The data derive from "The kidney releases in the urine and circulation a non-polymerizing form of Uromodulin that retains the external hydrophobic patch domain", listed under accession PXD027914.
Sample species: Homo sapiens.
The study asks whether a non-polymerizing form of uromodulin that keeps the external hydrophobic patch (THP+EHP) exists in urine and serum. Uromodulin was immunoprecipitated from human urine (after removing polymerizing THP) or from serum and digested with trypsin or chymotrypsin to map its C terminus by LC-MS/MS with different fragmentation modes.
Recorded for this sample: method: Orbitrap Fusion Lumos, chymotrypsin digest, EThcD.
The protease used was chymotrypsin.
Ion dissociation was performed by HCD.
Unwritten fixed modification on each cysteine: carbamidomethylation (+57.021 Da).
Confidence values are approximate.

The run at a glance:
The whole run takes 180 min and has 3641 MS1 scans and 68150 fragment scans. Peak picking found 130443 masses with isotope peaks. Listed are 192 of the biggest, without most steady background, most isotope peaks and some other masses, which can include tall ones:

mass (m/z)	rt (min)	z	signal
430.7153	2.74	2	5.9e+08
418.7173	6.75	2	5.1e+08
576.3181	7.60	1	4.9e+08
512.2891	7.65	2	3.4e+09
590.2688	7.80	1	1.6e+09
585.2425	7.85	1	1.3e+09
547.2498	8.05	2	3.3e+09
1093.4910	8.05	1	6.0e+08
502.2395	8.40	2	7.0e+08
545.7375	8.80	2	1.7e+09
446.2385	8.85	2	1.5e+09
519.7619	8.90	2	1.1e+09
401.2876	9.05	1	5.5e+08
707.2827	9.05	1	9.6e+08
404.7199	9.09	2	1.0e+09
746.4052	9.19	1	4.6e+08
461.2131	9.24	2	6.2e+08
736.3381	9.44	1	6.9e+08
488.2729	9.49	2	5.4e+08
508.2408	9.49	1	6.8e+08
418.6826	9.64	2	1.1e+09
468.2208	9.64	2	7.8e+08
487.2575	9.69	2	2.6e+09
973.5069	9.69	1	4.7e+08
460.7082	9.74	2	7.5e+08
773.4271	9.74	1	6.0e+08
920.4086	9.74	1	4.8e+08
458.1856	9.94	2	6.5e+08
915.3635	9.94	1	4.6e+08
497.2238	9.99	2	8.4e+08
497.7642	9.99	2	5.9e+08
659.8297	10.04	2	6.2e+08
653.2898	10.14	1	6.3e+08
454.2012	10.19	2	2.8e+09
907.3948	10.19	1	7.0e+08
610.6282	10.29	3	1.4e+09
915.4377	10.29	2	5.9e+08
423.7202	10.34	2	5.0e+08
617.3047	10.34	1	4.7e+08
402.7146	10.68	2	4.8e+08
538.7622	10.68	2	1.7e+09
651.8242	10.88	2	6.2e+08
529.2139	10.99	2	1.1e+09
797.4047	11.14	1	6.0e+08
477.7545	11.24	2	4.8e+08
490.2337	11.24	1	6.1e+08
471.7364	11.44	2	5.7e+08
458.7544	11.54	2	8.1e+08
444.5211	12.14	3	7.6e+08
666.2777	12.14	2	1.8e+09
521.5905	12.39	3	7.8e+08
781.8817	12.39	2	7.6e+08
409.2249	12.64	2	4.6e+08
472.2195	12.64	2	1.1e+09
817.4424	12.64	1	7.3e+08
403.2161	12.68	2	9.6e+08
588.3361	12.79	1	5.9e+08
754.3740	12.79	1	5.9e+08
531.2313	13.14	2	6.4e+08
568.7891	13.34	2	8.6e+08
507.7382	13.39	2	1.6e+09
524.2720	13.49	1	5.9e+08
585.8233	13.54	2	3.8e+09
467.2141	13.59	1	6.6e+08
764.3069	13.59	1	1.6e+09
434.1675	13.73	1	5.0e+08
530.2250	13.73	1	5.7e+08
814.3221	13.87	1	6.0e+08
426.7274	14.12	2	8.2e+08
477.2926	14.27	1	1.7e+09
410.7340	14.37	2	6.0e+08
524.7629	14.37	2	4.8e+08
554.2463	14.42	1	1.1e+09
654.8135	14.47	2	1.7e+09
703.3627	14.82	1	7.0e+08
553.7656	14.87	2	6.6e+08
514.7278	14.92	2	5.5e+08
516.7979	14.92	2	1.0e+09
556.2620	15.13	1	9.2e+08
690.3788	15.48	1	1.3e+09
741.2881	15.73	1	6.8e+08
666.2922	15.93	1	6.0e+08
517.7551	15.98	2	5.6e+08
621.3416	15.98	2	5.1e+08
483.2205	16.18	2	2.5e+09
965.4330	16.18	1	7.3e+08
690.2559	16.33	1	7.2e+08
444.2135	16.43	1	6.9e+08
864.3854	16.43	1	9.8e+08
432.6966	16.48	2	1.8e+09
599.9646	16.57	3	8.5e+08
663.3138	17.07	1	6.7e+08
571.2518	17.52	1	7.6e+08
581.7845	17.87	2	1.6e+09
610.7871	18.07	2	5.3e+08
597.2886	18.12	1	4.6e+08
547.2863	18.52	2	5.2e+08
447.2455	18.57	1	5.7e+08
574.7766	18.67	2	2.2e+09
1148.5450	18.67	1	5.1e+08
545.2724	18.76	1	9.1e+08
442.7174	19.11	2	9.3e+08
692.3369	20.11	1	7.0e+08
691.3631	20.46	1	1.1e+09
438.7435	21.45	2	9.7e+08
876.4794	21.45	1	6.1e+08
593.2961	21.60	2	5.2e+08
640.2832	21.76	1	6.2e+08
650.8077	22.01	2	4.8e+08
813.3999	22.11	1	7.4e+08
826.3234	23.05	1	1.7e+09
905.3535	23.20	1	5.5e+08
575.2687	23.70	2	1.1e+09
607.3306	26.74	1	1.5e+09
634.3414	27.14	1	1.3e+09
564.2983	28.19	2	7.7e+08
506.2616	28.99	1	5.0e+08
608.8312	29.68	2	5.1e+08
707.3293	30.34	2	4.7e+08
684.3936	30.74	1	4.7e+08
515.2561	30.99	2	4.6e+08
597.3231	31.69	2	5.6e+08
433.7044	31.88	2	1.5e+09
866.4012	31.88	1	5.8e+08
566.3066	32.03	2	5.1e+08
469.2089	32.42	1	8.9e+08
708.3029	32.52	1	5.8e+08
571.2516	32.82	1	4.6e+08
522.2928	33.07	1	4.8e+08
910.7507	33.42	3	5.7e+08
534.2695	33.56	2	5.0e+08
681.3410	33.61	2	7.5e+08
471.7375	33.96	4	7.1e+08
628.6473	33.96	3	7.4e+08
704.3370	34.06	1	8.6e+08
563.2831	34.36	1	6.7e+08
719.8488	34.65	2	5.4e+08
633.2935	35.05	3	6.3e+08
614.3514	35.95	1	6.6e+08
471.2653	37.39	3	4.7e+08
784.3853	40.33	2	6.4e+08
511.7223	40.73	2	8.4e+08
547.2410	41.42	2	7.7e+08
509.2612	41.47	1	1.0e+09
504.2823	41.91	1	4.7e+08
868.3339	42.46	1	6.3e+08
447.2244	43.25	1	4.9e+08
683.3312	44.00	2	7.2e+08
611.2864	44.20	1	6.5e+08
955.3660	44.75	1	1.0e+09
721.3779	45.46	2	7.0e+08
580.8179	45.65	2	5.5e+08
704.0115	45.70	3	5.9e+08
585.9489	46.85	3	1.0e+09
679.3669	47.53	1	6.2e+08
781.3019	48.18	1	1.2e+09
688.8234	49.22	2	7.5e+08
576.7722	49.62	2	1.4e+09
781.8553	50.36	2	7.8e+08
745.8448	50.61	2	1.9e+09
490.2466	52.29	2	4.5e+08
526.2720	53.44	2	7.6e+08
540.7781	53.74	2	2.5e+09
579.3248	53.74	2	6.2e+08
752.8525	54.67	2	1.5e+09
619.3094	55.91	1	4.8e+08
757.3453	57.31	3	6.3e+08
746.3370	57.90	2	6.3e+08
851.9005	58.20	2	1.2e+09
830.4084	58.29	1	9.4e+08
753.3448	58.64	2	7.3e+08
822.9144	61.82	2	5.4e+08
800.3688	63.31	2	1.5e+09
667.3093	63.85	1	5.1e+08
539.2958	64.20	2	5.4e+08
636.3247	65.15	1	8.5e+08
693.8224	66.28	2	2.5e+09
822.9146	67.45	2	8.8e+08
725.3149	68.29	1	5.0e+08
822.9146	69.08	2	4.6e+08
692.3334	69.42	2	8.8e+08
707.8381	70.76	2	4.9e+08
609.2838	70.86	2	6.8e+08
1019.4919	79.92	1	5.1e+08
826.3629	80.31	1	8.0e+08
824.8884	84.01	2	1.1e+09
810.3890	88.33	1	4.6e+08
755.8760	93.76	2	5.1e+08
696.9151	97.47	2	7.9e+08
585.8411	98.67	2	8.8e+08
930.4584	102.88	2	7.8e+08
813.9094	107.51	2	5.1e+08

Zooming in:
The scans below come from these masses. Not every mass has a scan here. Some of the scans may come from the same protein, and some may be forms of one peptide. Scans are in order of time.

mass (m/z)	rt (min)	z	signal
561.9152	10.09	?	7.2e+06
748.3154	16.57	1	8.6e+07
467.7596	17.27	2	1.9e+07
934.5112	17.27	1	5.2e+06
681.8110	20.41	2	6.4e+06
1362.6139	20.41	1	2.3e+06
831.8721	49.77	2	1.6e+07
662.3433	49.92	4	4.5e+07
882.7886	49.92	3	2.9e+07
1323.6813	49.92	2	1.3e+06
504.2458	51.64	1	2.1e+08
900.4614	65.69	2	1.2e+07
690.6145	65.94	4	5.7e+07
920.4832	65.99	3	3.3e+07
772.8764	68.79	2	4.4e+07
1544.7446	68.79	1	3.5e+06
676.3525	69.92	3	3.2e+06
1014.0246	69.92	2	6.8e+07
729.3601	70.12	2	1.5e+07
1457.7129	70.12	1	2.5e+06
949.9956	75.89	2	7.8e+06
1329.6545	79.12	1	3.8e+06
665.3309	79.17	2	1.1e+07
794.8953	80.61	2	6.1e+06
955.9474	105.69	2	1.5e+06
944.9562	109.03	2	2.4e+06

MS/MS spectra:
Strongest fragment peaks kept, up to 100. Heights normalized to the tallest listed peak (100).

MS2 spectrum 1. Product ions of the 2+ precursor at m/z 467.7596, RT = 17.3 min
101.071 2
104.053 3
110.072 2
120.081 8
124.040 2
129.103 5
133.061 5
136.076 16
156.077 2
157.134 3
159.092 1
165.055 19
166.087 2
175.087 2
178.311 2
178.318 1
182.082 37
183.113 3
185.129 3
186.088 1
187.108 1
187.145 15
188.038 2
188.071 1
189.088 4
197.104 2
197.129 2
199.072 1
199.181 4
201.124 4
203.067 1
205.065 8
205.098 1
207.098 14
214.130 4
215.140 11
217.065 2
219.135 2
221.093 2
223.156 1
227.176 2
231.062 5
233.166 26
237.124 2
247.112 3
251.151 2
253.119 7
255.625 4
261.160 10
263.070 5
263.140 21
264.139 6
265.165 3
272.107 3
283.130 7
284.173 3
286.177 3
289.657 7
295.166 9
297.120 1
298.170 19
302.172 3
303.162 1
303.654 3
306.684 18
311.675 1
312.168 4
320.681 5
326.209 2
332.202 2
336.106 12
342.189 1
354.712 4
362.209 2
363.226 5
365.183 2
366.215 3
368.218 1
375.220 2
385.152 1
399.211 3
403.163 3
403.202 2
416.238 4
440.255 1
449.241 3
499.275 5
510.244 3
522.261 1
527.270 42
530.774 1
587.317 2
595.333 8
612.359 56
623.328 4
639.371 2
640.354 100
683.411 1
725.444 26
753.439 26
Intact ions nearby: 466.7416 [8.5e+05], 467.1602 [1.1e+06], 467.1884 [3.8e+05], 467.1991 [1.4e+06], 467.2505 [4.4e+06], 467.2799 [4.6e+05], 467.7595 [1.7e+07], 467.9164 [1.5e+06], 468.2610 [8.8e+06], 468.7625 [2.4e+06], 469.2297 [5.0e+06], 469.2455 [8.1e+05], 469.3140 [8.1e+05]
Assignment: GRQGQIIY - 99%
Protein: Gelsolin (GSN, P06396)
Peak annotations:
mz,ion
101.071,immonium Q
136.076,immonium Y
182.082,y1
197.104,b2-17
214.130,b2
255.625,b5-17^2+
264.139,b5^2+
295.166,y2
311.675,b6-18^2+
312.168,b6-17^2+
320.681,b6^2+
342.189,b3
368.218,b7-18^2+
399.211,b4
499.275,a5
510.244,b5-17
527.270,b5
612.359,a6
623.328,b6-17
640.354,b6
725.444,a7
753.439,b7

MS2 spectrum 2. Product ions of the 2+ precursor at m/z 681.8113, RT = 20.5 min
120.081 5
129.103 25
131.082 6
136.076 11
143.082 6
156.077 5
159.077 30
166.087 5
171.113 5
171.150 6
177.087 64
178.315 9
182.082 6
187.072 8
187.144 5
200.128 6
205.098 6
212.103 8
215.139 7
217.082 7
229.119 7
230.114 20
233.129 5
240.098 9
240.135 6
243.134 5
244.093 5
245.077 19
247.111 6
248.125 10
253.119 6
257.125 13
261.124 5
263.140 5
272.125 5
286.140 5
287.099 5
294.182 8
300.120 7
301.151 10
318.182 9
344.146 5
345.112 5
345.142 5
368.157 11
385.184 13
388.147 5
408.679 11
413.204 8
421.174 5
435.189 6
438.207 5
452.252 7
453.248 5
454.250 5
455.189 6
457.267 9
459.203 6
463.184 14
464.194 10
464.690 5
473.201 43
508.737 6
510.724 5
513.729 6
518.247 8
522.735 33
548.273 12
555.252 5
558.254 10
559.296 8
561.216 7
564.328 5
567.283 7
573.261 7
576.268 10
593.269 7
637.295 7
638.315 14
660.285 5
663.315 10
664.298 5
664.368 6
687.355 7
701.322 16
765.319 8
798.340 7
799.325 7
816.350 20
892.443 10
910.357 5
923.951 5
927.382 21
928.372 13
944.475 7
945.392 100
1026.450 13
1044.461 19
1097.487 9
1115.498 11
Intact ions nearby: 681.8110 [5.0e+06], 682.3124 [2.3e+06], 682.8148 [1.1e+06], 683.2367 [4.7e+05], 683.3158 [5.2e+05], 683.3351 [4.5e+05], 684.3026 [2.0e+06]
Assignment: QGAQSTQDEVAASA - 99%
Protein: Gelsolin (GSN, P06396)
Peak annotations:
mz,ion
143.082,int(AA)
159.077,y2-18
171.113,int(VA)
177.087,y2
217.082,int(DE-28)
229.119,int(EV)
230.114,y3-18
240.098,b3-17
244.093,int(QD)
245.077,int(DE)
248.125,y3
257.125,b3
301.151,y4-18
344.146,int(DEV)
345.142,int(TQD)
368.157,b4-17
385.184,b4
455.189,b5-17
555.252,b6-18
573.261,b6
701.322,b7
798.340,b8-18
799.325,b8-17
816.350,b8
927.382,b9-18
928.372,b9-17
945.392,b9
1026.450,b10-18
1044.461,b10
1097.487,b11-18
1115.498,b11

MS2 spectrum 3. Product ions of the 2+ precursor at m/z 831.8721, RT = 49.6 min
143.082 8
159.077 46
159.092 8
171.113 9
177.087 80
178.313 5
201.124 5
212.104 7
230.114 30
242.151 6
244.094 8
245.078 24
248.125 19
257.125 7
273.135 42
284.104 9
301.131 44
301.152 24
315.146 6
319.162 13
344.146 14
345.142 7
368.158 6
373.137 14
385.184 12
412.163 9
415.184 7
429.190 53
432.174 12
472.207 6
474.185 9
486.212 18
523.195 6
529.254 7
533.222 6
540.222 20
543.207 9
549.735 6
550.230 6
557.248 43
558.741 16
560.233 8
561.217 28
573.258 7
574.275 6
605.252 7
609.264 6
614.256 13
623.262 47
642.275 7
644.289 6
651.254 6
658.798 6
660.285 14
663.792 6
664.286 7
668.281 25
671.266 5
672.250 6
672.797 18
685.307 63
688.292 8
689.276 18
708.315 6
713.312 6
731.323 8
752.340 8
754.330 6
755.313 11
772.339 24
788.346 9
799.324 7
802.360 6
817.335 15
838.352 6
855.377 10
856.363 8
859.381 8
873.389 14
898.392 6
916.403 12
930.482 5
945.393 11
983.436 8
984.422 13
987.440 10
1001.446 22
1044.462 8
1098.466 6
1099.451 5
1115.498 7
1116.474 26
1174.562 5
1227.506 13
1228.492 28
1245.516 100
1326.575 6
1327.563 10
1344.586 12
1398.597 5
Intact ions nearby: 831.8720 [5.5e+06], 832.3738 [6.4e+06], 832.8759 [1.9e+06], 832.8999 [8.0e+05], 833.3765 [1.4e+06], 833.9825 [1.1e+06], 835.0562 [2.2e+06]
Against scan 2, this peptide measures about 300.12 Da heavier. Recurring here: that scan's y2 and y3. Shifted by that mass: scan 2's b3 to 557.248 (b5 here), b4 to 685.307 (b6 here), b6 to 873.389 (b8 here), b7 to 1001.446 (b9 here), b8 to 1116.474 (b10 here).
Assignment: NWQGAQSTQDEVAASA - 99%
Protein: Gelsolin (GSN, P06396)
Peak annotations:
mz,ion
143.082,int(AA)
159.077,y2-18
159.092,immonium W
171.113,int(VA)
177.087,y2
230.114,y3-18
242.151,int(VAA)
244.094,int(QD)
245.078,int(DE)
248.125,y3
257.125,int(QGA)
273.135,a2
284.104,b2-17
301.131,b2
301.152,y4-18
315.146,int(WQ)
319.162,y4
344.146,int(DEV)
345.142,int(TQD)
373.137,int(QDE)
385.184,int(QGAQ)
412.163,b3-17
415.184,int(DEVA)
429.190,b3
432.174,int(STQD)
472.207,int(QDEV)
474.185,int(TQDE)
486.212,b4
529.254,a5
540.222,b5-17
557.248,b5
644.289,y7-18
668.281,b6-17
685.307,b6
754.330,b7-18
755.313,b7-17
772.339,b7
855.377,b8-18
856.363,b8-17
873.389,b8
983.436,b9-18
984.422,b9-17
1001.446,b9
1098.466,b10-18
1099.451,b10-17
1116.474,b10
1227.506,b11-18
1228.492,b11-17
1245.516,b11
1326.575,b12-18
1327.563,b12-17
1344.586,b12
1398.597,b13-17

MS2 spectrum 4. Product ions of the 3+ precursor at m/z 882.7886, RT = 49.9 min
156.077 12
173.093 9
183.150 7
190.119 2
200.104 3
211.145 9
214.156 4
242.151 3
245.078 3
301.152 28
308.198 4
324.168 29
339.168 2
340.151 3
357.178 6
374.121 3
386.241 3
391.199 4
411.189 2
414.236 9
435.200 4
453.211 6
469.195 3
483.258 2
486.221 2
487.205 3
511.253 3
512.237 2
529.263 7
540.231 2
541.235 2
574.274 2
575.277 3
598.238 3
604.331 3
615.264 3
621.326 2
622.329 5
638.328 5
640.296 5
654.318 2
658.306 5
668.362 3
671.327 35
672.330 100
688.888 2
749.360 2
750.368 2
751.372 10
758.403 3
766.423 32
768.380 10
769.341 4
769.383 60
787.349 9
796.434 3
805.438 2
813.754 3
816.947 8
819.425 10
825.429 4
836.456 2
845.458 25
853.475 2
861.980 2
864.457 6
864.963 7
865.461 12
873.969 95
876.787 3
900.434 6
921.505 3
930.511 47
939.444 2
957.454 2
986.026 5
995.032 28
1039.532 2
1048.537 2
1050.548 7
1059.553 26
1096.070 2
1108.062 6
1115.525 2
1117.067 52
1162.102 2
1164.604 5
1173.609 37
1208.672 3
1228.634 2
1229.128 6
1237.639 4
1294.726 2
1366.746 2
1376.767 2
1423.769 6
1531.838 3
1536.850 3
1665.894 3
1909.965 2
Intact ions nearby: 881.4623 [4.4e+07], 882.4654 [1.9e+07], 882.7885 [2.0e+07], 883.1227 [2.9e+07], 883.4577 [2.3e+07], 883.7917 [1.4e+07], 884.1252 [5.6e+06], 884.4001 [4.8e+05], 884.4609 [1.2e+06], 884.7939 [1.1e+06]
Assignment: TAQLDEELGGTPVQSRVVQGKEPAH - 99%
Protein: Gelsolin (GSN, P06396)
Peak annotations:
mz,ion
156.077,y1
173.093,b2
200.104,int(AQ)
214.156,int(QL-28)
242.151,int(QL)
245.078,int(DE)
301.152,b3
324.168,y3
357.178,int(QLD)
374.121,int(DEE)
386.241,a4
414.236,b4
435.200,y4-18
453.211,y4
486.221,int(QLDE)
487.205,int(LDEE)
511.253,b5-18
512.237,b5-17
529.263,b5
604.331,y11^2+
638.328,y6
640.296,b6-18
658.306,b6
668.362,y12^2+
749.360,y7-17
766.423,y14^2+
769.341,b7-18
787.349,b7
816.947,y15^2+
825.429,y23^3+
836.456,y16-18^2+
845.458,y16^2+
864.963,y17-18^2+
865.461,y8
873.969,y17^2+
876.787,precursor-18^3+
900.434,b8
921.505,y18-18^2+
930.511,y18^2+
939.444,b9-18
957.454,b9
986.026,y19-18^2+
995.032,y19^2+
1050.548,y20-18^2+
1059.553,y20^2+
1108.062,y21-18^2+
1115.525,b11
1117.067,y21^2+
1162.102,b22^2+
1164.604,y22-18^2+
1173.609,y22^2+
1228.634,y23-18^2+
1229.128,y23-17^2+
1237.639,y23^2+
1531.838,y14

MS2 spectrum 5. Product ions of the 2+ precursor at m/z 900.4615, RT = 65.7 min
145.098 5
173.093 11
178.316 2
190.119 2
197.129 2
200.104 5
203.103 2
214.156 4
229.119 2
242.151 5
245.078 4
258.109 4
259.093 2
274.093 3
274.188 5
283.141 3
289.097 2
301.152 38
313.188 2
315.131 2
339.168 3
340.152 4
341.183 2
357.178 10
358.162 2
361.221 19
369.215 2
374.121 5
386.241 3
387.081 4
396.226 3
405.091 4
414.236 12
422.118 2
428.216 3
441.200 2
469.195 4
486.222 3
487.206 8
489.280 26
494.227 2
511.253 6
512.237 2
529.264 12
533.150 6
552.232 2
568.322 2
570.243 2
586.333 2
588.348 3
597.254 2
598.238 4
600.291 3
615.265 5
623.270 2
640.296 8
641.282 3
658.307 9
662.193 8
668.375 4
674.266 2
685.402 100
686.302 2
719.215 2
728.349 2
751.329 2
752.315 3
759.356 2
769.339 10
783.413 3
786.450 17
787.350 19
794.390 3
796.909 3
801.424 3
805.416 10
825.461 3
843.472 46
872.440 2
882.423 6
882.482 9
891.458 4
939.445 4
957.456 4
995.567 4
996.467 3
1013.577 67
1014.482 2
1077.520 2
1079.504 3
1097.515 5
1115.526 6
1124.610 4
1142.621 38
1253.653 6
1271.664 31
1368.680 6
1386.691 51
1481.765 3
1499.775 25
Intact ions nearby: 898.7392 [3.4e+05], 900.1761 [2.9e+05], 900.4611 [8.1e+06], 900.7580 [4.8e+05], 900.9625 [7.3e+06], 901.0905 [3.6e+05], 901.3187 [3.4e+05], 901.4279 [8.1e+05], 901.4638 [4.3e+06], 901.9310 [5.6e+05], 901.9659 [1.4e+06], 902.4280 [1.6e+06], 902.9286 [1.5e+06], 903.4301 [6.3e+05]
Against scan 4, this peptide measures about 846.44 Da lighter. Shared peaks include scan 4's b2, b3, b4, b5, b6, b7, b9 and b11. Moved by the same mass: scan 4's y14 to 685.402 (y6 here).
Assignment: TAQLDEELGGTPVQSRV - 99%
Protein: Gelsolin (GSN, P06396)
Peak annotations:
mz,ion
145.098,a2
173.093,b2
197.129,int(PV)
200.104,int(AQ)
214.156,int(QL-28)
229.119,int(LD)
242.151,int(QL)
245.078,int(DE)
259.093,int(EE)
274.188,y2
283.141,b3-18
301.152,b3
313.188,int(AQL)
340.152,int(LDE-18)
357.178,int(QLD)
358.162,int(LDE)
361.221,y3
374.121,int(DEE)
386.241,a4
396.226,b4-18
414.236,b4
428.216,int(AQLD)
486.222,int(QLDE)
487.206,int(LDEE)
489.280,y4
511.253,b5-18
512.237,b5-17
529.264,b5
568.322,int(PVQSR)
588.348,y5
640.296,b6-18
641.282,b6-17
658.307,b6
668.375,y6-17
685.402,y6
759.356,a7
769.339,b7-18
786.450,y7
787.350,b7
805.416,y15-18^2+
825.461,y8-18
843.472,y8
882.423,b8-18
882.482,y9-18
891.458,precursor-18^2+
939.445,b9-18
957.456,b9
995.567,y10-18
996.467,b10-18
1013.577,y10
1014.482,b10
1097.515,b11-18
1115.526,b11
1124.610,y11-18
1142.621,y11
1253.653,y12-18
1271.664,y12
1368.680,y13-18
1386.691,y13
1481.765,y14-18
1499.775,y14

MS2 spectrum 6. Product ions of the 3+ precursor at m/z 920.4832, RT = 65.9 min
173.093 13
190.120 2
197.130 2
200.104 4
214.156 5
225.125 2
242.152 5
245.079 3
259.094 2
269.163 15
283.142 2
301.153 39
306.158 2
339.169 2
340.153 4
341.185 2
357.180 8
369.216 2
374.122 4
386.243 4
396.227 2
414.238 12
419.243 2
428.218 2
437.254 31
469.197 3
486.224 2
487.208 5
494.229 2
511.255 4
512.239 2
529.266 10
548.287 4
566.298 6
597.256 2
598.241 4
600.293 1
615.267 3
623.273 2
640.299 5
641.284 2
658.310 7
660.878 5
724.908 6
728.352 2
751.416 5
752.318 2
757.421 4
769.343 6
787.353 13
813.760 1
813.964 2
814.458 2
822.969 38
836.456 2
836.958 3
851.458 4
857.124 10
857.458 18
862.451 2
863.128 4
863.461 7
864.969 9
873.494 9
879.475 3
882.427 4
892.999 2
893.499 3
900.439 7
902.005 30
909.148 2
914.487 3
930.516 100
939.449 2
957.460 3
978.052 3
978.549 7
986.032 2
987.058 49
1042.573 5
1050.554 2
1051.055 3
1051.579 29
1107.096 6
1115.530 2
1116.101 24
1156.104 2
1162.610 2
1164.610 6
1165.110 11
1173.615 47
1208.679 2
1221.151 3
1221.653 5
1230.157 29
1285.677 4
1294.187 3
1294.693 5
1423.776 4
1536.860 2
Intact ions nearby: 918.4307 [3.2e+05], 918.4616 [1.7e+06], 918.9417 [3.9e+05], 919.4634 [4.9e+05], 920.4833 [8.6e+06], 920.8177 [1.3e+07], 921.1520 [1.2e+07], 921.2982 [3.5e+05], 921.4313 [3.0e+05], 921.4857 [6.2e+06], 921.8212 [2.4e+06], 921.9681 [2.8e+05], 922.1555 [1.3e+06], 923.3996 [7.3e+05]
Compared with scan 4, this peptide measures about 113.08 Da heavier. Recurring here: that scan's b3, b4, b5, b6, b7, b8, b9 and b11. Shifted by that mass: scan 4's y1 to 269.163 (y2 here), y3 to 437.254 (y4 here), y4 to 566.298 (y5 here), y6 to 751.416 (y7 here), y8 to 978.549 (y9 here).
Assignment: TAQLDEELGGTPVQSRVVQGKEPAHL - 99%
Protein: Gelsolin (GSN, P06396)
Peak annotations:
mz,ion
173.093,b2
197.130,int(PV)
200.104,int(AQ)
214.156,int(QL-28)
242.152,int(QL)
245.079,int(DE)
259.094,int(EE)
269.163,y2
283.142,b3-18
301.153,b3
306.158,int(PAH)
357.180,int(QLD)
374.122,int(DEE)
386.243,a4
396.227,b4-18
414.238,b4
419.243,y4-18
428.218,int(AQLD)
437.254,y4
486.224,int(QLDE)
487.208,int(LDEE)
511.255,b5-18
512.239,b5-17
529.266,b5
548.287,y5-18
566.298,y5
640.299,b6-18
641.284,b6-17
658.310,b6
660.878,y12^2+
724.908,y13^2+
751.416,y7
769.343,b7-18
787.353,b7
813.964,y15-18^2+
814.458,y15-17^2+
822.969,y15^2+
862.451,y8-17
863.128,y24^3+
863.461,y24^3+ M+1
873.494,y16^2+
879.475,y8
882.427,b8-18
892.999,y17-18^2+
893.499,y17-17^2+
900.439,b8
902.005,y17^2+
914.487,precursor-18^3+
930.516,y18^2+
939.449,b9-18
957.460,b9
978.052,y19-18^2+
978.549,y9
987.058,y19^2+
1042.573,y20-18^2+
1051.579,y20^2+
1107.096,y21-18^2+
1115.530,b11
1116.101,y21^2+
1164.610,y22-18^2+
1165.110,y22-17^2+
1173.615,y22^2+
1221.151,y23-18^2+
1221.653,y23-17^2+
1230.157,y23^2+
1285.677,y24-17^2+
1294.187,y24^2+
1294.693,y24^2+ M+1

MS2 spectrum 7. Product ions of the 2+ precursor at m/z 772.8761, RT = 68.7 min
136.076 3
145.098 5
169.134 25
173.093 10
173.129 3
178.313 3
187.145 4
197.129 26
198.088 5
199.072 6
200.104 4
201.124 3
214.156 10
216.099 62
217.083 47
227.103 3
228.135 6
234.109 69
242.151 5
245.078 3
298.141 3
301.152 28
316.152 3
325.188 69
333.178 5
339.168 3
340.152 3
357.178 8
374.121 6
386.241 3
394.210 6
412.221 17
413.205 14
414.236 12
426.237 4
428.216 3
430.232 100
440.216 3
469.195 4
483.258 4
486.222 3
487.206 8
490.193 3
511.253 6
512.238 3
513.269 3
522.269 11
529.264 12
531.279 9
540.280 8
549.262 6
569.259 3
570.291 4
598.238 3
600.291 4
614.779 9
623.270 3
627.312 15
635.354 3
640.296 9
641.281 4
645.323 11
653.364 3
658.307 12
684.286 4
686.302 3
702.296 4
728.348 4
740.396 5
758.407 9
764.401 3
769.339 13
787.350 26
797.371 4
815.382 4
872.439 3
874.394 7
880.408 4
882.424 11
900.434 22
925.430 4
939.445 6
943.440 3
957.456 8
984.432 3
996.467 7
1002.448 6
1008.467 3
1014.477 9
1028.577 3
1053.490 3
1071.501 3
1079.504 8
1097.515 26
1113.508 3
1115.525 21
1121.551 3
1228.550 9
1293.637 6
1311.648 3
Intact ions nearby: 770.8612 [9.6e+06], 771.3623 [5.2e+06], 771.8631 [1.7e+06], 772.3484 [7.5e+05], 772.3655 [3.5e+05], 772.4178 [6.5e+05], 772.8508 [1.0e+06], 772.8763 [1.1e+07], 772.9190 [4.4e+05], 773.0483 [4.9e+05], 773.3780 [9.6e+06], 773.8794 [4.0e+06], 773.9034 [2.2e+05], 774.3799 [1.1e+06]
Against scan 5, this peptide measures about 255.17 Da lighter. Shared peaks include that scan's b3, b4, b5, b6, b7, b9, b10 and b11. Shifted by that mass: that scan's y4 to 234.109 (y2 here), y5 to 333.178 (y3 here), y6 to 430.232 (y4 here), y7 to 531.279 (y5 here), y10 to 758.407 (y8 here).
Assignment: TAQLDEELGGTPVQS - 99%
Protein: Gelsolin (GSN, P06396)
Peak annotations:
mz,ion
145.098,a2
169.134,int(PV-28)
173.093,b2
197.129,int(PV)
200.104,int(AQ)
214.156,int(QL-28)
216.099,y2-18
217.083,y2-17
228.135,int(VQ)
234.109,y2
242.151,int(QL)
245.078,int(DE)
301.152,b3
316.152,y3-17
325.188,int(PVQ)
333.178,y3
357.178,int(QLD)
374.121,int(DEE)
386.241,a4
412.221,y4-18
413.205,y4-17
414.236,b4
426.237,int(TPVQ)
428.216,int(AQLD)
430.232,y4
486.222,int(QLDE)
487.206,int(LDEE)
511.253,b5-18
512.238,b5-17
513.269,y5-18
529.264,b5
531.279,y5
570.291,y6-18
627.312,y7-18
640.296,b6-18
641.281,b6-17
645.323,y7
658.307,b6
740.396,y8-18
758.407,y8
769.339,b7-18
787.350,b7
872.439,a8
882.424,b8-18
900.434,b8
939.445,b9-18
957.456,b9
996.467,b10-18
1014.477,b10
1097.515,b11-18
1113.508,y11-18
1115.525,b11
1293.637,b13-18
1311.648,b13

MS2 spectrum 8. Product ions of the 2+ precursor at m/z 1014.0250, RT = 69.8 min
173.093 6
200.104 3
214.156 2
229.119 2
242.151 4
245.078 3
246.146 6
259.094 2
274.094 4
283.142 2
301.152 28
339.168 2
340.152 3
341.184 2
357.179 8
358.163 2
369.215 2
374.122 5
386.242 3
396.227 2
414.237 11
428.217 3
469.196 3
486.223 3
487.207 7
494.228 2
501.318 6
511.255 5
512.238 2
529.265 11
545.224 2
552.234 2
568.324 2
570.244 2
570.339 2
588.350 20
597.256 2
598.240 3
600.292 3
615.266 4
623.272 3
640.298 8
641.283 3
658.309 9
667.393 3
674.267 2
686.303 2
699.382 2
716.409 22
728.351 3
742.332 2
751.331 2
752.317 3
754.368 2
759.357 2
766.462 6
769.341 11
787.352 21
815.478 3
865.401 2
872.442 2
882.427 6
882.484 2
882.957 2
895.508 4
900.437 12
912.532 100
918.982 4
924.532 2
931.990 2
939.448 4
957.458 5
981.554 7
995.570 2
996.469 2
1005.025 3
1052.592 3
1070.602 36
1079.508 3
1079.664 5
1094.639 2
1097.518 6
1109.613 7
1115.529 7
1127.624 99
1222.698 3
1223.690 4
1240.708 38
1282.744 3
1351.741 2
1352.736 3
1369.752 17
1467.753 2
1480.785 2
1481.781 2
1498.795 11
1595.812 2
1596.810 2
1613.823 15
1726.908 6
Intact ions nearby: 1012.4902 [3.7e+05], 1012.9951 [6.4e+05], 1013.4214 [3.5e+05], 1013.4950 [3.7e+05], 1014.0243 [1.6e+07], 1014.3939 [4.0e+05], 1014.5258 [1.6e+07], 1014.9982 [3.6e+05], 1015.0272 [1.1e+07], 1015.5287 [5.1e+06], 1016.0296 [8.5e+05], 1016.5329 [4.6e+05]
Against scan 5, the neutral mass is about 227.13 Da heavier. The peaks in common include scan 5's b2, b3, b4, b5, b6, b7, b9 and b11. Moved by the same mass: scan 5's y2 to 501.318 (y4 here), y3 to 588.350 (y5 here), y4 to 716.409 (y6 here), y5 to 815.478 (y7 here), y6 to 912.532 (y8 here).
Assignment: TAQLDEELGGTPVQSRVVQ - 99%
Protein: Gelsolin (GSN, P06396)
Peak annotations:
mz,ion
173.093,b2
200.104,int(AQ)
214.156,int(QL-28)
229.119,y2-17
242.151,int(QL)
245.078,int(DE)
246.146,y2
259.094,int(EE)
283.142,b3-18
301.152,b3
340.152,int(LDE-18)
357.179,int(QLD)
358.163,int(LDE)
374.122,int(DEE)
386.242,a4
396.227,b4-18
414.237,b4
428.217,int(AQLD)
486.223,int(QLDE)
487.207,int(LDEE)
501.318,y4
511.255,b5-18
512.238,b5-17
529.265,b5
568.324,int(PVQSR)
570.339,y5-18
588.350,y5
640.298,b6-18
641.283,b6-17
658.309,b6
667.393,int(PVQSRV)
699.382,y6-17
716.409,y6
759.357,a7
769.341,b7-18
787.352,b7
815.478,y7
872.442,a8
882.427,b8-18
895.508,y8-17
900.437,b8
912.532,y8
918.982,y17-18^2+
931.990,b18-18^2+
939.448,b9-18
957.458,b9
995.570,y9-18
996.469,b10-18
1005.025,precursor-18^2+
1052.592,y10-18
1070.602,y10
1097.518,b11-18
1109.613,y11-18
1115.529,b11
1127.624,y11
1222.698,y12-18
1223.690,y12-17
1240.708,y12
1351.741,y13-18
1352.736,y13-17
1369.752,y13
1480.785,y14-18
1481.781,y14-17
1498.795,y14
1595.812,y15-18
1596.810,y15-17
1613.823,y15
1726.908,y16

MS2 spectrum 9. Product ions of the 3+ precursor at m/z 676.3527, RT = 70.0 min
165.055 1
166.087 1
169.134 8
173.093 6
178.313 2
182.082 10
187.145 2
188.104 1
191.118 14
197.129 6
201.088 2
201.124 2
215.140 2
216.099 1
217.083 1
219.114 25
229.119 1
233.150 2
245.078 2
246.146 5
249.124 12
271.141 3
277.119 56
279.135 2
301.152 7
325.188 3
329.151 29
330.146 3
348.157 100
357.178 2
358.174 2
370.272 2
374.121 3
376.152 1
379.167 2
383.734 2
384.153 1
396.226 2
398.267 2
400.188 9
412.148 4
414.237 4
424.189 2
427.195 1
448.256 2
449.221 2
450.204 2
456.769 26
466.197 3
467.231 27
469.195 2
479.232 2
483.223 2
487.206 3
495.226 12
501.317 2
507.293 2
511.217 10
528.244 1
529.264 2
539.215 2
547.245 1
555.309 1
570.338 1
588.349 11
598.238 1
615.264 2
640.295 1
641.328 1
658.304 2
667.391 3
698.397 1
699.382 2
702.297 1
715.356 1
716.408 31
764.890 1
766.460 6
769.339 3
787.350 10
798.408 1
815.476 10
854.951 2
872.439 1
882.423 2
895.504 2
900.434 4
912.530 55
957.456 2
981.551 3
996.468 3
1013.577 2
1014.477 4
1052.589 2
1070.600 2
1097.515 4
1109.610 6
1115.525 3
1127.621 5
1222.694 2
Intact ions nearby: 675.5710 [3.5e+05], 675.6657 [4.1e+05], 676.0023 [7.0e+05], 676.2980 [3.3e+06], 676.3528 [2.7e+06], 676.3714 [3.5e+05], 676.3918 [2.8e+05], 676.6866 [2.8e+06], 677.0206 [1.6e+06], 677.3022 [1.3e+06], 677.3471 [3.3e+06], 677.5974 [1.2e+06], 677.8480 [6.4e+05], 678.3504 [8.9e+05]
Same neutral mass as scan 8, at another charge and at about the same time. The peaks in common include scan 8's y2, y4, y5, y6, y7, y8, y10 and y11.
Assignment: TAQLDEELGGTPVQSRVVQ - 99%
Protein: Gelsolin (GSN, P06396)
Peak annotations:
mz,ion
173.093,b2
216.099,int(GGT)
229.119,y2-17
246.146,y2
301.152,b3
325.188,int(PVQ)
357.178,int(QLD)
374.121,int(DEE)
396.226,b4-18
414.237,b4
448.256,y8-17^2+
456.769,y8^2+
487.206,int(LDEE)
501.317,y4
507.293,y9^2+
529.264,b5
555.309,y11-18^2+
570.338,y5-18
588.349,y5
640.295,b6-18
658.304,b6
667.391,int(PVQSRV)
698.397,y6-18
699.382,y6-17
716.408,y6
769.339,b7-18
787.350,b7
798.408,y15-18^2+
815.476,y7
854.951,y16-18^2+
872.439,a8
882.423,b8-18
895.504,y8-17
900.434,b8
912.530,y8
957.456,b9
996.468,b10-18
1013.577,y9
1014.477,b10
1052.589,y10-18
1070.600,y10
1097.515,b11-18
1109.610,y11-18
1115.525,b11
1127.621,y11
1222.694,y12-18

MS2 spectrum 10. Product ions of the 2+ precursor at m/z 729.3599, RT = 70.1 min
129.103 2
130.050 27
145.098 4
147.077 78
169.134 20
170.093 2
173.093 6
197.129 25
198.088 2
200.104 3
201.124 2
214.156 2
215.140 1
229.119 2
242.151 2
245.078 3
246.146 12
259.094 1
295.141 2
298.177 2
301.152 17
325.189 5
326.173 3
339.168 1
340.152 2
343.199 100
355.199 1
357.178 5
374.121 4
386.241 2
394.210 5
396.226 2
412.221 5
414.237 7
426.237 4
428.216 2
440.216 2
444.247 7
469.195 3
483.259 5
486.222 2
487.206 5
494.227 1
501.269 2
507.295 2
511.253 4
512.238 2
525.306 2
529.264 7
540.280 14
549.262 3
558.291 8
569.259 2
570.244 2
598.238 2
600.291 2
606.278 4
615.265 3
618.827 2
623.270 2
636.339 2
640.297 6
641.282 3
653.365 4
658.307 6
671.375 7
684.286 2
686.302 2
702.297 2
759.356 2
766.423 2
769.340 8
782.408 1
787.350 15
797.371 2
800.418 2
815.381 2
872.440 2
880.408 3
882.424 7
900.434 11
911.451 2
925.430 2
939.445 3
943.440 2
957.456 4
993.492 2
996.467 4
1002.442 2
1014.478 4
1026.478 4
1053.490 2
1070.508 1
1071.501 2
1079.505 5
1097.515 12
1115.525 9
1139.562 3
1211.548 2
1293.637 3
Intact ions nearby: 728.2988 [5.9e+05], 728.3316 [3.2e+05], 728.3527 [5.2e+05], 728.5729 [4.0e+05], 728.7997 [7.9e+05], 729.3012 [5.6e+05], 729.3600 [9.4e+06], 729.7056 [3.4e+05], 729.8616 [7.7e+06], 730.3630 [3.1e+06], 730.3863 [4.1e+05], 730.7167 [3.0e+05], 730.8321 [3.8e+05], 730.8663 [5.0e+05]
Compared with scan 7, the neutral mass is about 87.03 Da lighter. Shared peaks include scan 7's b4, b5, b6, b7, b8, b9, b10 and b11. Shifted by that mass: scan 7's y2 to 147.077 (y1 here), y3 to 246.146 (y2 here), y4 to 343.199 (y3 here), y5 to 444.247 (y4 here), y7 to 558.291 (y6 here).
Assignment: TAQLDEELGGTPVQ - 99%
Protein: Gelsolin (GSN, P06396)
Peak annotations:
mz,ion
130.050,y1-17
145.098,a2
147.077,y1
169.134,int(PV-28)
173.093,b2
197.129,int(PV)
200.104,int(AQ)
214.156,int(QL-28)
229.119,y2-17
242.151,int(QL)
245.078,int(DE)
246.146,y2
259.094,int(EE)
298.177,int(TPV)
301.152,b3
325.189,y3-18
326.173,y3-17
343.199,y3
355.199,int(GTPV)
357.178,int(QLD)
374.121,int(DEE)
386.241,a4
396.226,b4-18
414.237,b4
426.237,y4-18
428.216,int(AQLD)
444.247,y4
483.259,y5-18
486.222,int(QLDE)
487.206,int(LDEE)
501.269,y5
511.253,b5-18
512.238,b5-17
529.264,b5
540.280,y6-18
558.291,y6
640.297,b6-18
641.282,b6-17
653.365,y7-18
658.307,b6
671.375,y7
759.356,a7
769.340,b7-18
782.408,y8-18
787.350,b7
800.418,y8
872.440,a8
882.424,b8-18
900.434,b8
911.451,y9-18
939.445,b9-18
957.456,b9
996.467,b10-18
1014.478,b10
1026.478,y10-18
1097.515,b11-18
1115.525,b11
1139.562,y11-18
1293.637,b13-18

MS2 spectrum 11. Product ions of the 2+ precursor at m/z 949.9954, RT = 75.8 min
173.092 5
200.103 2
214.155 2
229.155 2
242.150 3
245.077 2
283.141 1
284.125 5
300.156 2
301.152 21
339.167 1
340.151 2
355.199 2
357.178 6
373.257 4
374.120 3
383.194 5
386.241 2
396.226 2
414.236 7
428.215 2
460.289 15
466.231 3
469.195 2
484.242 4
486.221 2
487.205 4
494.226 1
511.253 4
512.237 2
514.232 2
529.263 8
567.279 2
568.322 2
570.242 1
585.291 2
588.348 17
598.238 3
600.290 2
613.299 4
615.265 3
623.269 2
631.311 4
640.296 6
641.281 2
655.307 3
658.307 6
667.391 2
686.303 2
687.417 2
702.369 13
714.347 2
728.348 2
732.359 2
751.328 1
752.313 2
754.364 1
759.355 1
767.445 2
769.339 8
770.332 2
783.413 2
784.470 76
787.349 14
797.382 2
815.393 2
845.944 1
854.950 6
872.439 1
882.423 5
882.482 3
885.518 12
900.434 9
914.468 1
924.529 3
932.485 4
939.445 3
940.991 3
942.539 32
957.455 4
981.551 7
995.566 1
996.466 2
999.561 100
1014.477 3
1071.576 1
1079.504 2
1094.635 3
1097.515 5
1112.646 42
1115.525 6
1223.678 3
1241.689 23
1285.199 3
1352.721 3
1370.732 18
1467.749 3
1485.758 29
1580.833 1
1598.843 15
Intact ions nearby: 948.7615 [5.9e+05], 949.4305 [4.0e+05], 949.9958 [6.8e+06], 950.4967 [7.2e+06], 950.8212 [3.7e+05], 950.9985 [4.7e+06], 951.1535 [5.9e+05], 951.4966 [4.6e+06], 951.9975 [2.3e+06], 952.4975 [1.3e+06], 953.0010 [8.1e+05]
Compared with scan 5, the neutral mass is about 99.07 Da heavier. Shared peaks include that scan's b3, b4, b5, b6, b7, b9, b10 and b11. Shifted by that mass: scan 5's y2 to 373.257 (y3 here), y3 to 460.289 (y4 here), y4 to 588.348 (y5 here), y5 to 687.417 (y6 here), y6 to 784.470 (y7 here).
Assignment: TAQLDEELGGTPVQSRVV - 99%
Protein: Gelsolin (GSN, P06396)
Peak annotations:
mz,ion
173.092,b2
200.103,int(AQ)
214.155,int(QL-28)
242.150,int(QL)
245.077,int(DE)
283.141,b3-18
284.125,b3-17
300.156,int(ELG)
301.152,b3
355.199,int(GTPV)
357.178,int(QLD)
373.257,y3
374.120,int(DEE)
386.241,a4
396.226,b4-18
414.236,b4
428.215,int(AQLD)
460.289,y4
486.221,int(QLDE)
487.205,int(LDEE)
511.253,b5-18
512.237,b5-17
529.263,b5
568.322,int(PVQSR)
588.348,y5
640.296,b6-18
641.281,b6-17
658.307,b6
667.391,int(PVQSRV)
687.417,y6
759.355,a7
767.445,y7-17
769.339,b7-18
784.470,y7
787.349,b7
854.950,y16-18^2+
872.439,a8
882.423,b8-18
885.518,y8
900.434,b8
924.529,y9-18
939.445,b9-18
940.991,precursor-18^2+
942.539,y9
957.455,b9
981.551,y10-18
996.466,b10-18
999.561,y10
1014.477,b10
1094.635,y11-18
1097.515,b11-18
1112.646,y11
1115.525,b11
1223.678,y12-18
1241.689,y12
1352.721,y13-18
1370.732,y13
1467.749,y14-18
1485.758,y14
1580.833,y15-18
1598.843,y15

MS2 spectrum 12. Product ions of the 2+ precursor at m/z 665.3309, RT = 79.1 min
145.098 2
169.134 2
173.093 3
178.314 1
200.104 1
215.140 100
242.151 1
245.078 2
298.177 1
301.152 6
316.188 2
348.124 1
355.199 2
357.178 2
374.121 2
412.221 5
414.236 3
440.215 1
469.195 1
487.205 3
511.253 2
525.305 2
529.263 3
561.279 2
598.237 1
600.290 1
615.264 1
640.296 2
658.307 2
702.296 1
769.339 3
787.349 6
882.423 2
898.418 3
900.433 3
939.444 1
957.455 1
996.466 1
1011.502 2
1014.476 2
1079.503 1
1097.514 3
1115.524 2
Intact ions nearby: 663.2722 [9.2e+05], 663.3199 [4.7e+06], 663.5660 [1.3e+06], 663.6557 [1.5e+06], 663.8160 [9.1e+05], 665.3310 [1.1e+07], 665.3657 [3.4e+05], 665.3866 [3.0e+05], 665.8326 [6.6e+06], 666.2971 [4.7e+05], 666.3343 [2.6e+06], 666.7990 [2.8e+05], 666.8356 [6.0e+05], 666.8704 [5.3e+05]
Compared with scan 10, this peptide measures about 128.06 Da lighter. The peaks in common include scan 10's b4, b5, b6, b7, b8, b9, b10 and b11. Moved by the same mass: that scan's y3 to 215.140 (y2 here), y4 to 316.188 (y3 here).
Assignment: TAQLDEELGGTPV - 99%
Protein: Gelsolin (GSN, P06396)
Peak annotations:
mz,ion
145.098,a2
173.093,b2
200.104,int(AQ)
215.140,y2
242.151,int(QL)
245.078,int(DE)
298.177,y3-18
301.152,b3
316.188,y3
355.199,y4-18
357.178,int(QLD)
374.121,int(DEE)
412.221,y5-18
414.236,b4
487.205,int(LDEE)
511.253,b5-18
525.305,y6-18
529.263,b5
640.296,b6-18
658.307,b6
769.339,b7-18
787.349,b7
882.423,b8-18
898.418,y9-18
900.433,b8
939.444,b9-18
957.455,b9
996.466,b10-18
1011.502,y10-18
1014.476,b10
1097.514,b11-18
1115.524,b11

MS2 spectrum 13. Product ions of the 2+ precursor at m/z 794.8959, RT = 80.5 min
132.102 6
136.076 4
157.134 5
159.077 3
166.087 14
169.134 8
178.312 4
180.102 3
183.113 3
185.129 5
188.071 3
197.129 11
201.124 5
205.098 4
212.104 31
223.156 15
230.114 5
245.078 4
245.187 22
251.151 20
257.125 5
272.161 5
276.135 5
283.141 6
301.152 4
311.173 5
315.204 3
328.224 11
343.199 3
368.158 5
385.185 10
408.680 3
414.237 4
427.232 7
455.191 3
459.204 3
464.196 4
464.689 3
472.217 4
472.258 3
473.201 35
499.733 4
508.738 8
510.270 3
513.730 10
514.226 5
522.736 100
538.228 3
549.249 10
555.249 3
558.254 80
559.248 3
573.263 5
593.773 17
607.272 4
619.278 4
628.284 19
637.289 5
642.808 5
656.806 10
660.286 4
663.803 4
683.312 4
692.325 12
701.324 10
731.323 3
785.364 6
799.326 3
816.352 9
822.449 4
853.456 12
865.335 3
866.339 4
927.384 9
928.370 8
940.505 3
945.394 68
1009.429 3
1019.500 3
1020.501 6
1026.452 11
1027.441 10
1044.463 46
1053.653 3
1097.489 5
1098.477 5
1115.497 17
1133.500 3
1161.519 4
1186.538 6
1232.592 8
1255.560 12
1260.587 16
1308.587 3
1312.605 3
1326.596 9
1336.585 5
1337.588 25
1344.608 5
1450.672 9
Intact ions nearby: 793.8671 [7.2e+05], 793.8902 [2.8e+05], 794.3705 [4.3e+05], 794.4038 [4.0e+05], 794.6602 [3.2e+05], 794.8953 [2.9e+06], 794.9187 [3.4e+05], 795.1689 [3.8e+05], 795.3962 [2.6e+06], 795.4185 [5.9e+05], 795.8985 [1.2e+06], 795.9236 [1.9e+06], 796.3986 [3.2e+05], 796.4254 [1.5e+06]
Relative to scan 2, this peptide measures about 226.17 Da heavier. The peaks in common include scan 2's b3, b4, b6, b7, b8, b9, b10 and b11.
Assignment: QGAQSTQDEVAASAIL - 99%
Protein: Gelsolin (GSN, P06396)
Peak annotations:
mz,ion
132.102,y1
212.104,int(AAS-18)
230.114,int(AAS)
245.187,y2
257.125,b3
272.161,int(SAI)
301.152,int(AASA)
343.199,int(ASAI)
368.158,b4-17
385.185,b4
455.191,b5-17
472.217,b5
555.249,b6-18
573.263,b6
683.312,b7-18
701.324,b7
799.326,b8-17
816.352,b8
927.384,b9-18
928.370,b9-17
945.394,b9
1026.452,b10-18
1027.441,b10-17
1044.463,b10
1097.489,b11-18
1098.477,b11-17
1115.497,b11
1186.538,b12
1255.560,b13-18
1326.596,b14-18
1344.608,b14

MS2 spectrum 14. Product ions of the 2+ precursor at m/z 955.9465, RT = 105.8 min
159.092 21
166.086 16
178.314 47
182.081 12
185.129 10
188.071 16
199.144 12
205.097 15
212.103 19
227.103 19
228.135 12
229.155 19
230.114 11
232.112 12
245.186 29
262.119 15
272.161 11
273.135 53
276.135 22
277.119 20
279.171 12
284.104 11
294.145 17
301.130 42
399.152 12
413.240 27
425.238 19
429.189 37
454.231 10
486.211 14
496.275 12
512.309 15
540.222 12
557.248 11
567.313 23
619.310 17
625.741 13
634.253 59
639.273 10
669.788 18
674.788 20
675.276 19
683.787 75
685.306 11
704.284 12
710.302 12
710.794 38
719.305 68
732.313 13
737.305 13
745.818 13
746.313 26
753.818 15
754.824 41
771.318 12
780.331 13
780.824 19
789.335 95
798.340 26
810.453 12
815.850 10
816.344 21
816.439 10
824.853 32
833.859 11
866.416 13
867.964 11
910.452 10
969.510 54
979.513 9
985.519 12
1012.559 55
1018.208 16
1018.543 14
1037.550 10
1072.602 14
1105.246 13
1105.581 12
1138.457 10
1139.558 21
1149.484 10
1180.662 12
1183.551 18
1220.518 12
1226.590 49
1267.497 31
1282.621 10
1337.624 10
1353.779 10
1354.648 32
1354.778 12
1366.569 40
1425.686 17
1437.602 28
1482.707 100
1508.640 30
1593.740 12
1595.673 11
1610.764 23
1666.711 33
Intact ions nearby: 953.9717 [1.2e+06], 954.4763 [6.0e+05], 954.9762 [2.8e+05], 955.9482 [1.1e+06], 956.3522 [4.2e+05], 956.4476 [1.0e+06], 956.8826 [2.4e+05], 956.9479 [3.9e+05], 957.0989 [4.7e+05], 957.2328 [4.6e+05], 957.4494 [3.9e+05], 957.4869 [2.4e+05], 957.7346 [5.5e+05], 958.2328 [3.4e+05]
Compared with scan 3, the neutral mass is about 248.15 Da heavier. Recurring here: scan 3's b2, b3, b4, b5 and b6.
Assignment: NWQGAQSTQDEVAASAIL and a sodium ion in place of a proton (+21.982 Da), position not fixed by the fragments - 90%
Protein: Gelsolin (GSN, P06396)
Peak annotations:
mz,ion
159.092,immonium W
212.103,int(AAS-18)
230.114,int(AAS)
245.186,y2
272.161,int(SAI)
273.135,a2
284.104,b2-17
301.130,b2
429.189,b3
486.211,b4
540.222,b5-17
557.248,b5
685.306,b6
910.452,y9
1138.457,b10
1139.558,y11
1226.590,y12
1267.497,b11
1337.624,y13-17
1354.648,y13
1366.569,b12
1425.686,y14
1437.602,b13
1482.707,y15
1508.640,b14
1593.740,y16-17
1595.673,b15
1610.764,y16
1666.711,b16

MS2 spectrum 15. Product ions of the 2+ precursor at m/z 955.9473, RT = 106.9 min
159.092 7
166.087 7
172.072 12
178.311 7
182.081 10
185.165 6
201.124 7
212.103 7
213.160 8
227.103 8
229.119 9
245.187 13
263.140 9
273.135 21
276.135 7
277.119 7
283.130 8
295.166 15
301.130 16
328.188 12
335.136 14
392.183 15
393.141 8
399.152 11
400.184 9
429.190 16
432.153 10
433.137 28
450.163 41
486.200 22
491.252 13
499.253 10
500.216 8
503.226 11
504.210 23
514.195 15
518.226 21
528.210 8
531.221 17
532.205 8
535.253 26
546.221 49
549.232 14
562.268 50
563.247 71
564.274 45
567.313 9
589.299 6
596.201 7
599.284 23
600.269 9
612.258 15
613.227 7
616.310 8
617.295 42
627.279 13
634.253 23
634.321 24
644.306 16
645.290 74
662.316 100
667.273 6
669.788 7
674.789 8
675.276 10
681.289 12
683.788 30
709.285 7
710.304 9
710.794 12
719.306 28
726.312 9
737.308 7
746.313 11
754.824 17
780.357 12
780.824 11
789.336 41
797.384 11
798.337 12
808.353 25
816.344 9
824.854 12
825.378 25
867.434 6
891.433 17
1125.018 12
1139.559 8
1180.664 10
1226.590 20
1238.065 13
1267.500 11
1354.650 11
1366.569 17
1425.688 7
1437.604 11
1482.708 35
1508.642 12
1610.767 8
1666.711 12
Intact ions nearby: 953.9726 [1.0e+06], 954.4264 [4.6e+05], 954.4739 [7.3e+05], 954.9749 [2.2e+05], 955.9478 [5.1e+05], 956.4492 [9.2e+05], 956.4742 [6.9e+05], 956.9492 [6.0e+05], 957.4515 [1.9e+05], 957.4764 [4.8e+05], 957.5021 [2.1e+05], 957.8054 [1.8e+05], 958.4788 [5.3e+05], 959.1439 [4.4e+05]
Assignment: NWQGAQSTQDEVAASAIL + a sodium ion in place of a proton (+21.982 Da) (site open) - 40%
Protein: Gelsolin (GSN, P06396), if the peptide is right
Peak annotations:
mz,ion
159.092,immonium W
245.187,y2
273.135,a2
301.130,b2
429.190,b3
1139.559,y11
1226.590,y12
1267.500,b11
1354.650,y13
1366.569,b12
1425.688,y14
1437.604,b13
1482.708,y15
1508.642,b14
1610.767,y16
1666.711,b16

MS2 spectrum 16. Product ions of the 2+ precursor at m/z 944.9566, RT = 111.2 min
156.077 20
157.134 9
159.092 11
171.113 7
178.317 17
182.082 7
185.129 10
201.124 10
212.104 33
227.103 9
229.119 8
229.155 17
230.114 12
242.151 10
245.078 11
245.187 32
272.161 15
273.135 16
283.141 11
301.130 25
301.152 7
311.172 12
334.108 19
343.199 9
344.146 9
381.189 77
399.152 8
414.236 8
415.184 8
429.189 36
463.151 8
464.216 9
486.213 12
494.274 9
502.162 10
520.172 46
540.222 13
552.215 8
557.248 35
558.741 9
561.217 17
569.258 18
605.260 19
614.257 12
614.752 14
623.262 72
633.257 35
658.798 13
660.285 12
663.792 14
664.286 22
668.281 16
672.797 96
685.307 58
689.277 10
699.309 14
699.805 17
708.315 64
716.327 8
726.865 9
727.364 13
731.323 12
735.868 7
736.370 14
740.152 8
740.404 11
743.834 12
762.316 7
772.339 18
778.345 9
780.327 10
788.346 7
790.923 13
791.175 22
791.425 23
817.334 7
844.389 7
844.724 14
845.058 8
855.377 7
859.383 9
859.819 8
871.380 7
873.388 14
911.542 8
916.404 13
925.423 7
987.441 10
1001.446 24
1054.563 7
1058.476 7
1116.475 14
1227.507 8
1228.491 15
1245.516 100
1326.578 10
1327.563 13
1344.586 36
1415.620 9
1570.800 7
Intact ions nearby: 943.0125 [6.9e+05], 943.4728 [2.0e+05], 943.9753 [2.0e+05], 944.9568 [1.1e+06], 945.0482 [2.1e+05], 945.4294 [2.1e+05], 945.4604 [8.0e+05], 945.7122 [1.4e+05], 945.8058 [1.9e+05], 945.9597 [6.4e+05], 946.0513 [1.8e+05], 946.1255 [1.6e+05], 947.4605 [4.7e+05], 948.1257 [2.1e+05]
Compared with scan 14, the neutral mass is about 21.98 Da lighter. The peaks in common include that scan's b2, b3, b4, b5, b6 and y2. Moved by the same mass: scan 14's b10 to 1116.475, b11 to 1245.516, b12 to 1344.586, b13 to 1415.620.
Assignment: NWQGAQSTQDEVAASAIL - 99%
Protein: Gelsolin (GSN, P06396)
Peak annotations:
mz,ion
159.092,immonium W
212.104,int(AAS-18)
230.114,int(AAS)
242.151,int(VAA)
245.187,y2
272.161,int(SAI)
273.135,a2
301.130,b2
301.152,int(AASA)
343.199,int(ASAI)
344.146,int(DEV)
415.184,int(DEVA)
429.189,b3
486.213,b4
540.222,b5-17
557.248,b5
668.281,b6-17
685.307,b6
772.339,b7
855.377,b8-18
873.388,b8
1001.446,b9
1116.475,b10
1227.507,b11-18
1228.491,b11-17
1245.516,b11
1326.578,b12-18
1327.563,b12-17
1344.586,b12
1415.620,b13

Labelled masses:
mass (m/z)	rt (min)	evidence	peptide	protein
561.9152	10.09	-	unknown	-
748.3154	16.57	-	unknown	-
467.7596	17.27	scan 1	GRQGQIIY	GSN
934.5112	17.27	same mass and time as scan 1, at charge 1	GRQGQIIY	GSN
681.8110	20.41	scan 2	QGAQSTQDEVAASA	GSN
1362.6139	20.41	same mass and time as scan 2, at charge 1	QGAQSTQDEVAASA	GSN
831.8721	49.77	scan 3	NWQGAQSTQDEVAASA	GSN
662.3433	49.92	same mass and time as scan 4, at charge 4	TAQLDEELGGTPVQSRVVQGKEPAH	GSN
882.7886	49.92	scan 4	TAQLDEELGGTPVQSRVVQGKEPAH	GSN
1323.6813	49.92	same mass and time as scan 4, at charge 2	TAQLDEELGGTPVQSRVVQGKEPAH	GSN
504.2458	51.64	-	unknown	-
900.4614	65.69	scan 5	TAQLDEELGGTPVQSRV	GSN
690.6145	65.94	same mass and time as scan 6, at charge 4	TAQLDEELGGTPVQSRVVQGKEPAHL	GSN
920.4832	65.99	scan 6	TAQLDEELGGTPVQSRVVQGKEPAHL	GSN
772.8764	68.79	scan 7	TAQLDEELGGTPVQS	GSN
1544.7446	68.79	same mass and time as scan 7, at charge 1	TAQLDEELGGTPVQS	GSN
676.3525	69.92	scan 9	TAQLDEELGGTPVQSRVVQ	GSN
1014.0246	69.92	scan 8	TAQLDEELGGTPVQSRVVQ	GSN
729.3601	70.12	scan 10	TAQLDEELGGTPVQ	GSN
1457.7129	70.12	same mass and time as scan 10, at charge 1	TAQLDEELGGTPVQ	GSN
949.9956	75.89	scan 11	TAQLDEELGGTPVQSRVV	GSN
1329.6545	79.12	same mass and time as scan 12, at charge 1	TAQLDEELGGTPV	GSN
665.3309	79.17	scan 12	TAQLDEELGGTPV	GSN
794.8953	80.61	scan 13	QGAQSTQDEVAASAIL	GSN
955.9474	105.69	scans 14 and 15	NWQGAQSTQDEVAASAIL, carrying a sodium ion in place of a proton (+21.982 Da) at an undetermined site	GSN
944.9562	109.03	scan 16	NWQGAQSTQDEVAASAIL	GSN

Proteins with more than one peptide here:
- Scans 1, 2, 3, 4, 5, 6, 7, 8, 9, 10, 11, 12, 13, 14 and 16: 13 peptides of Gelsolin (GSN, P06396). These scans cover residues 484-535 of its 782 residues. Scan 15 may belong here too.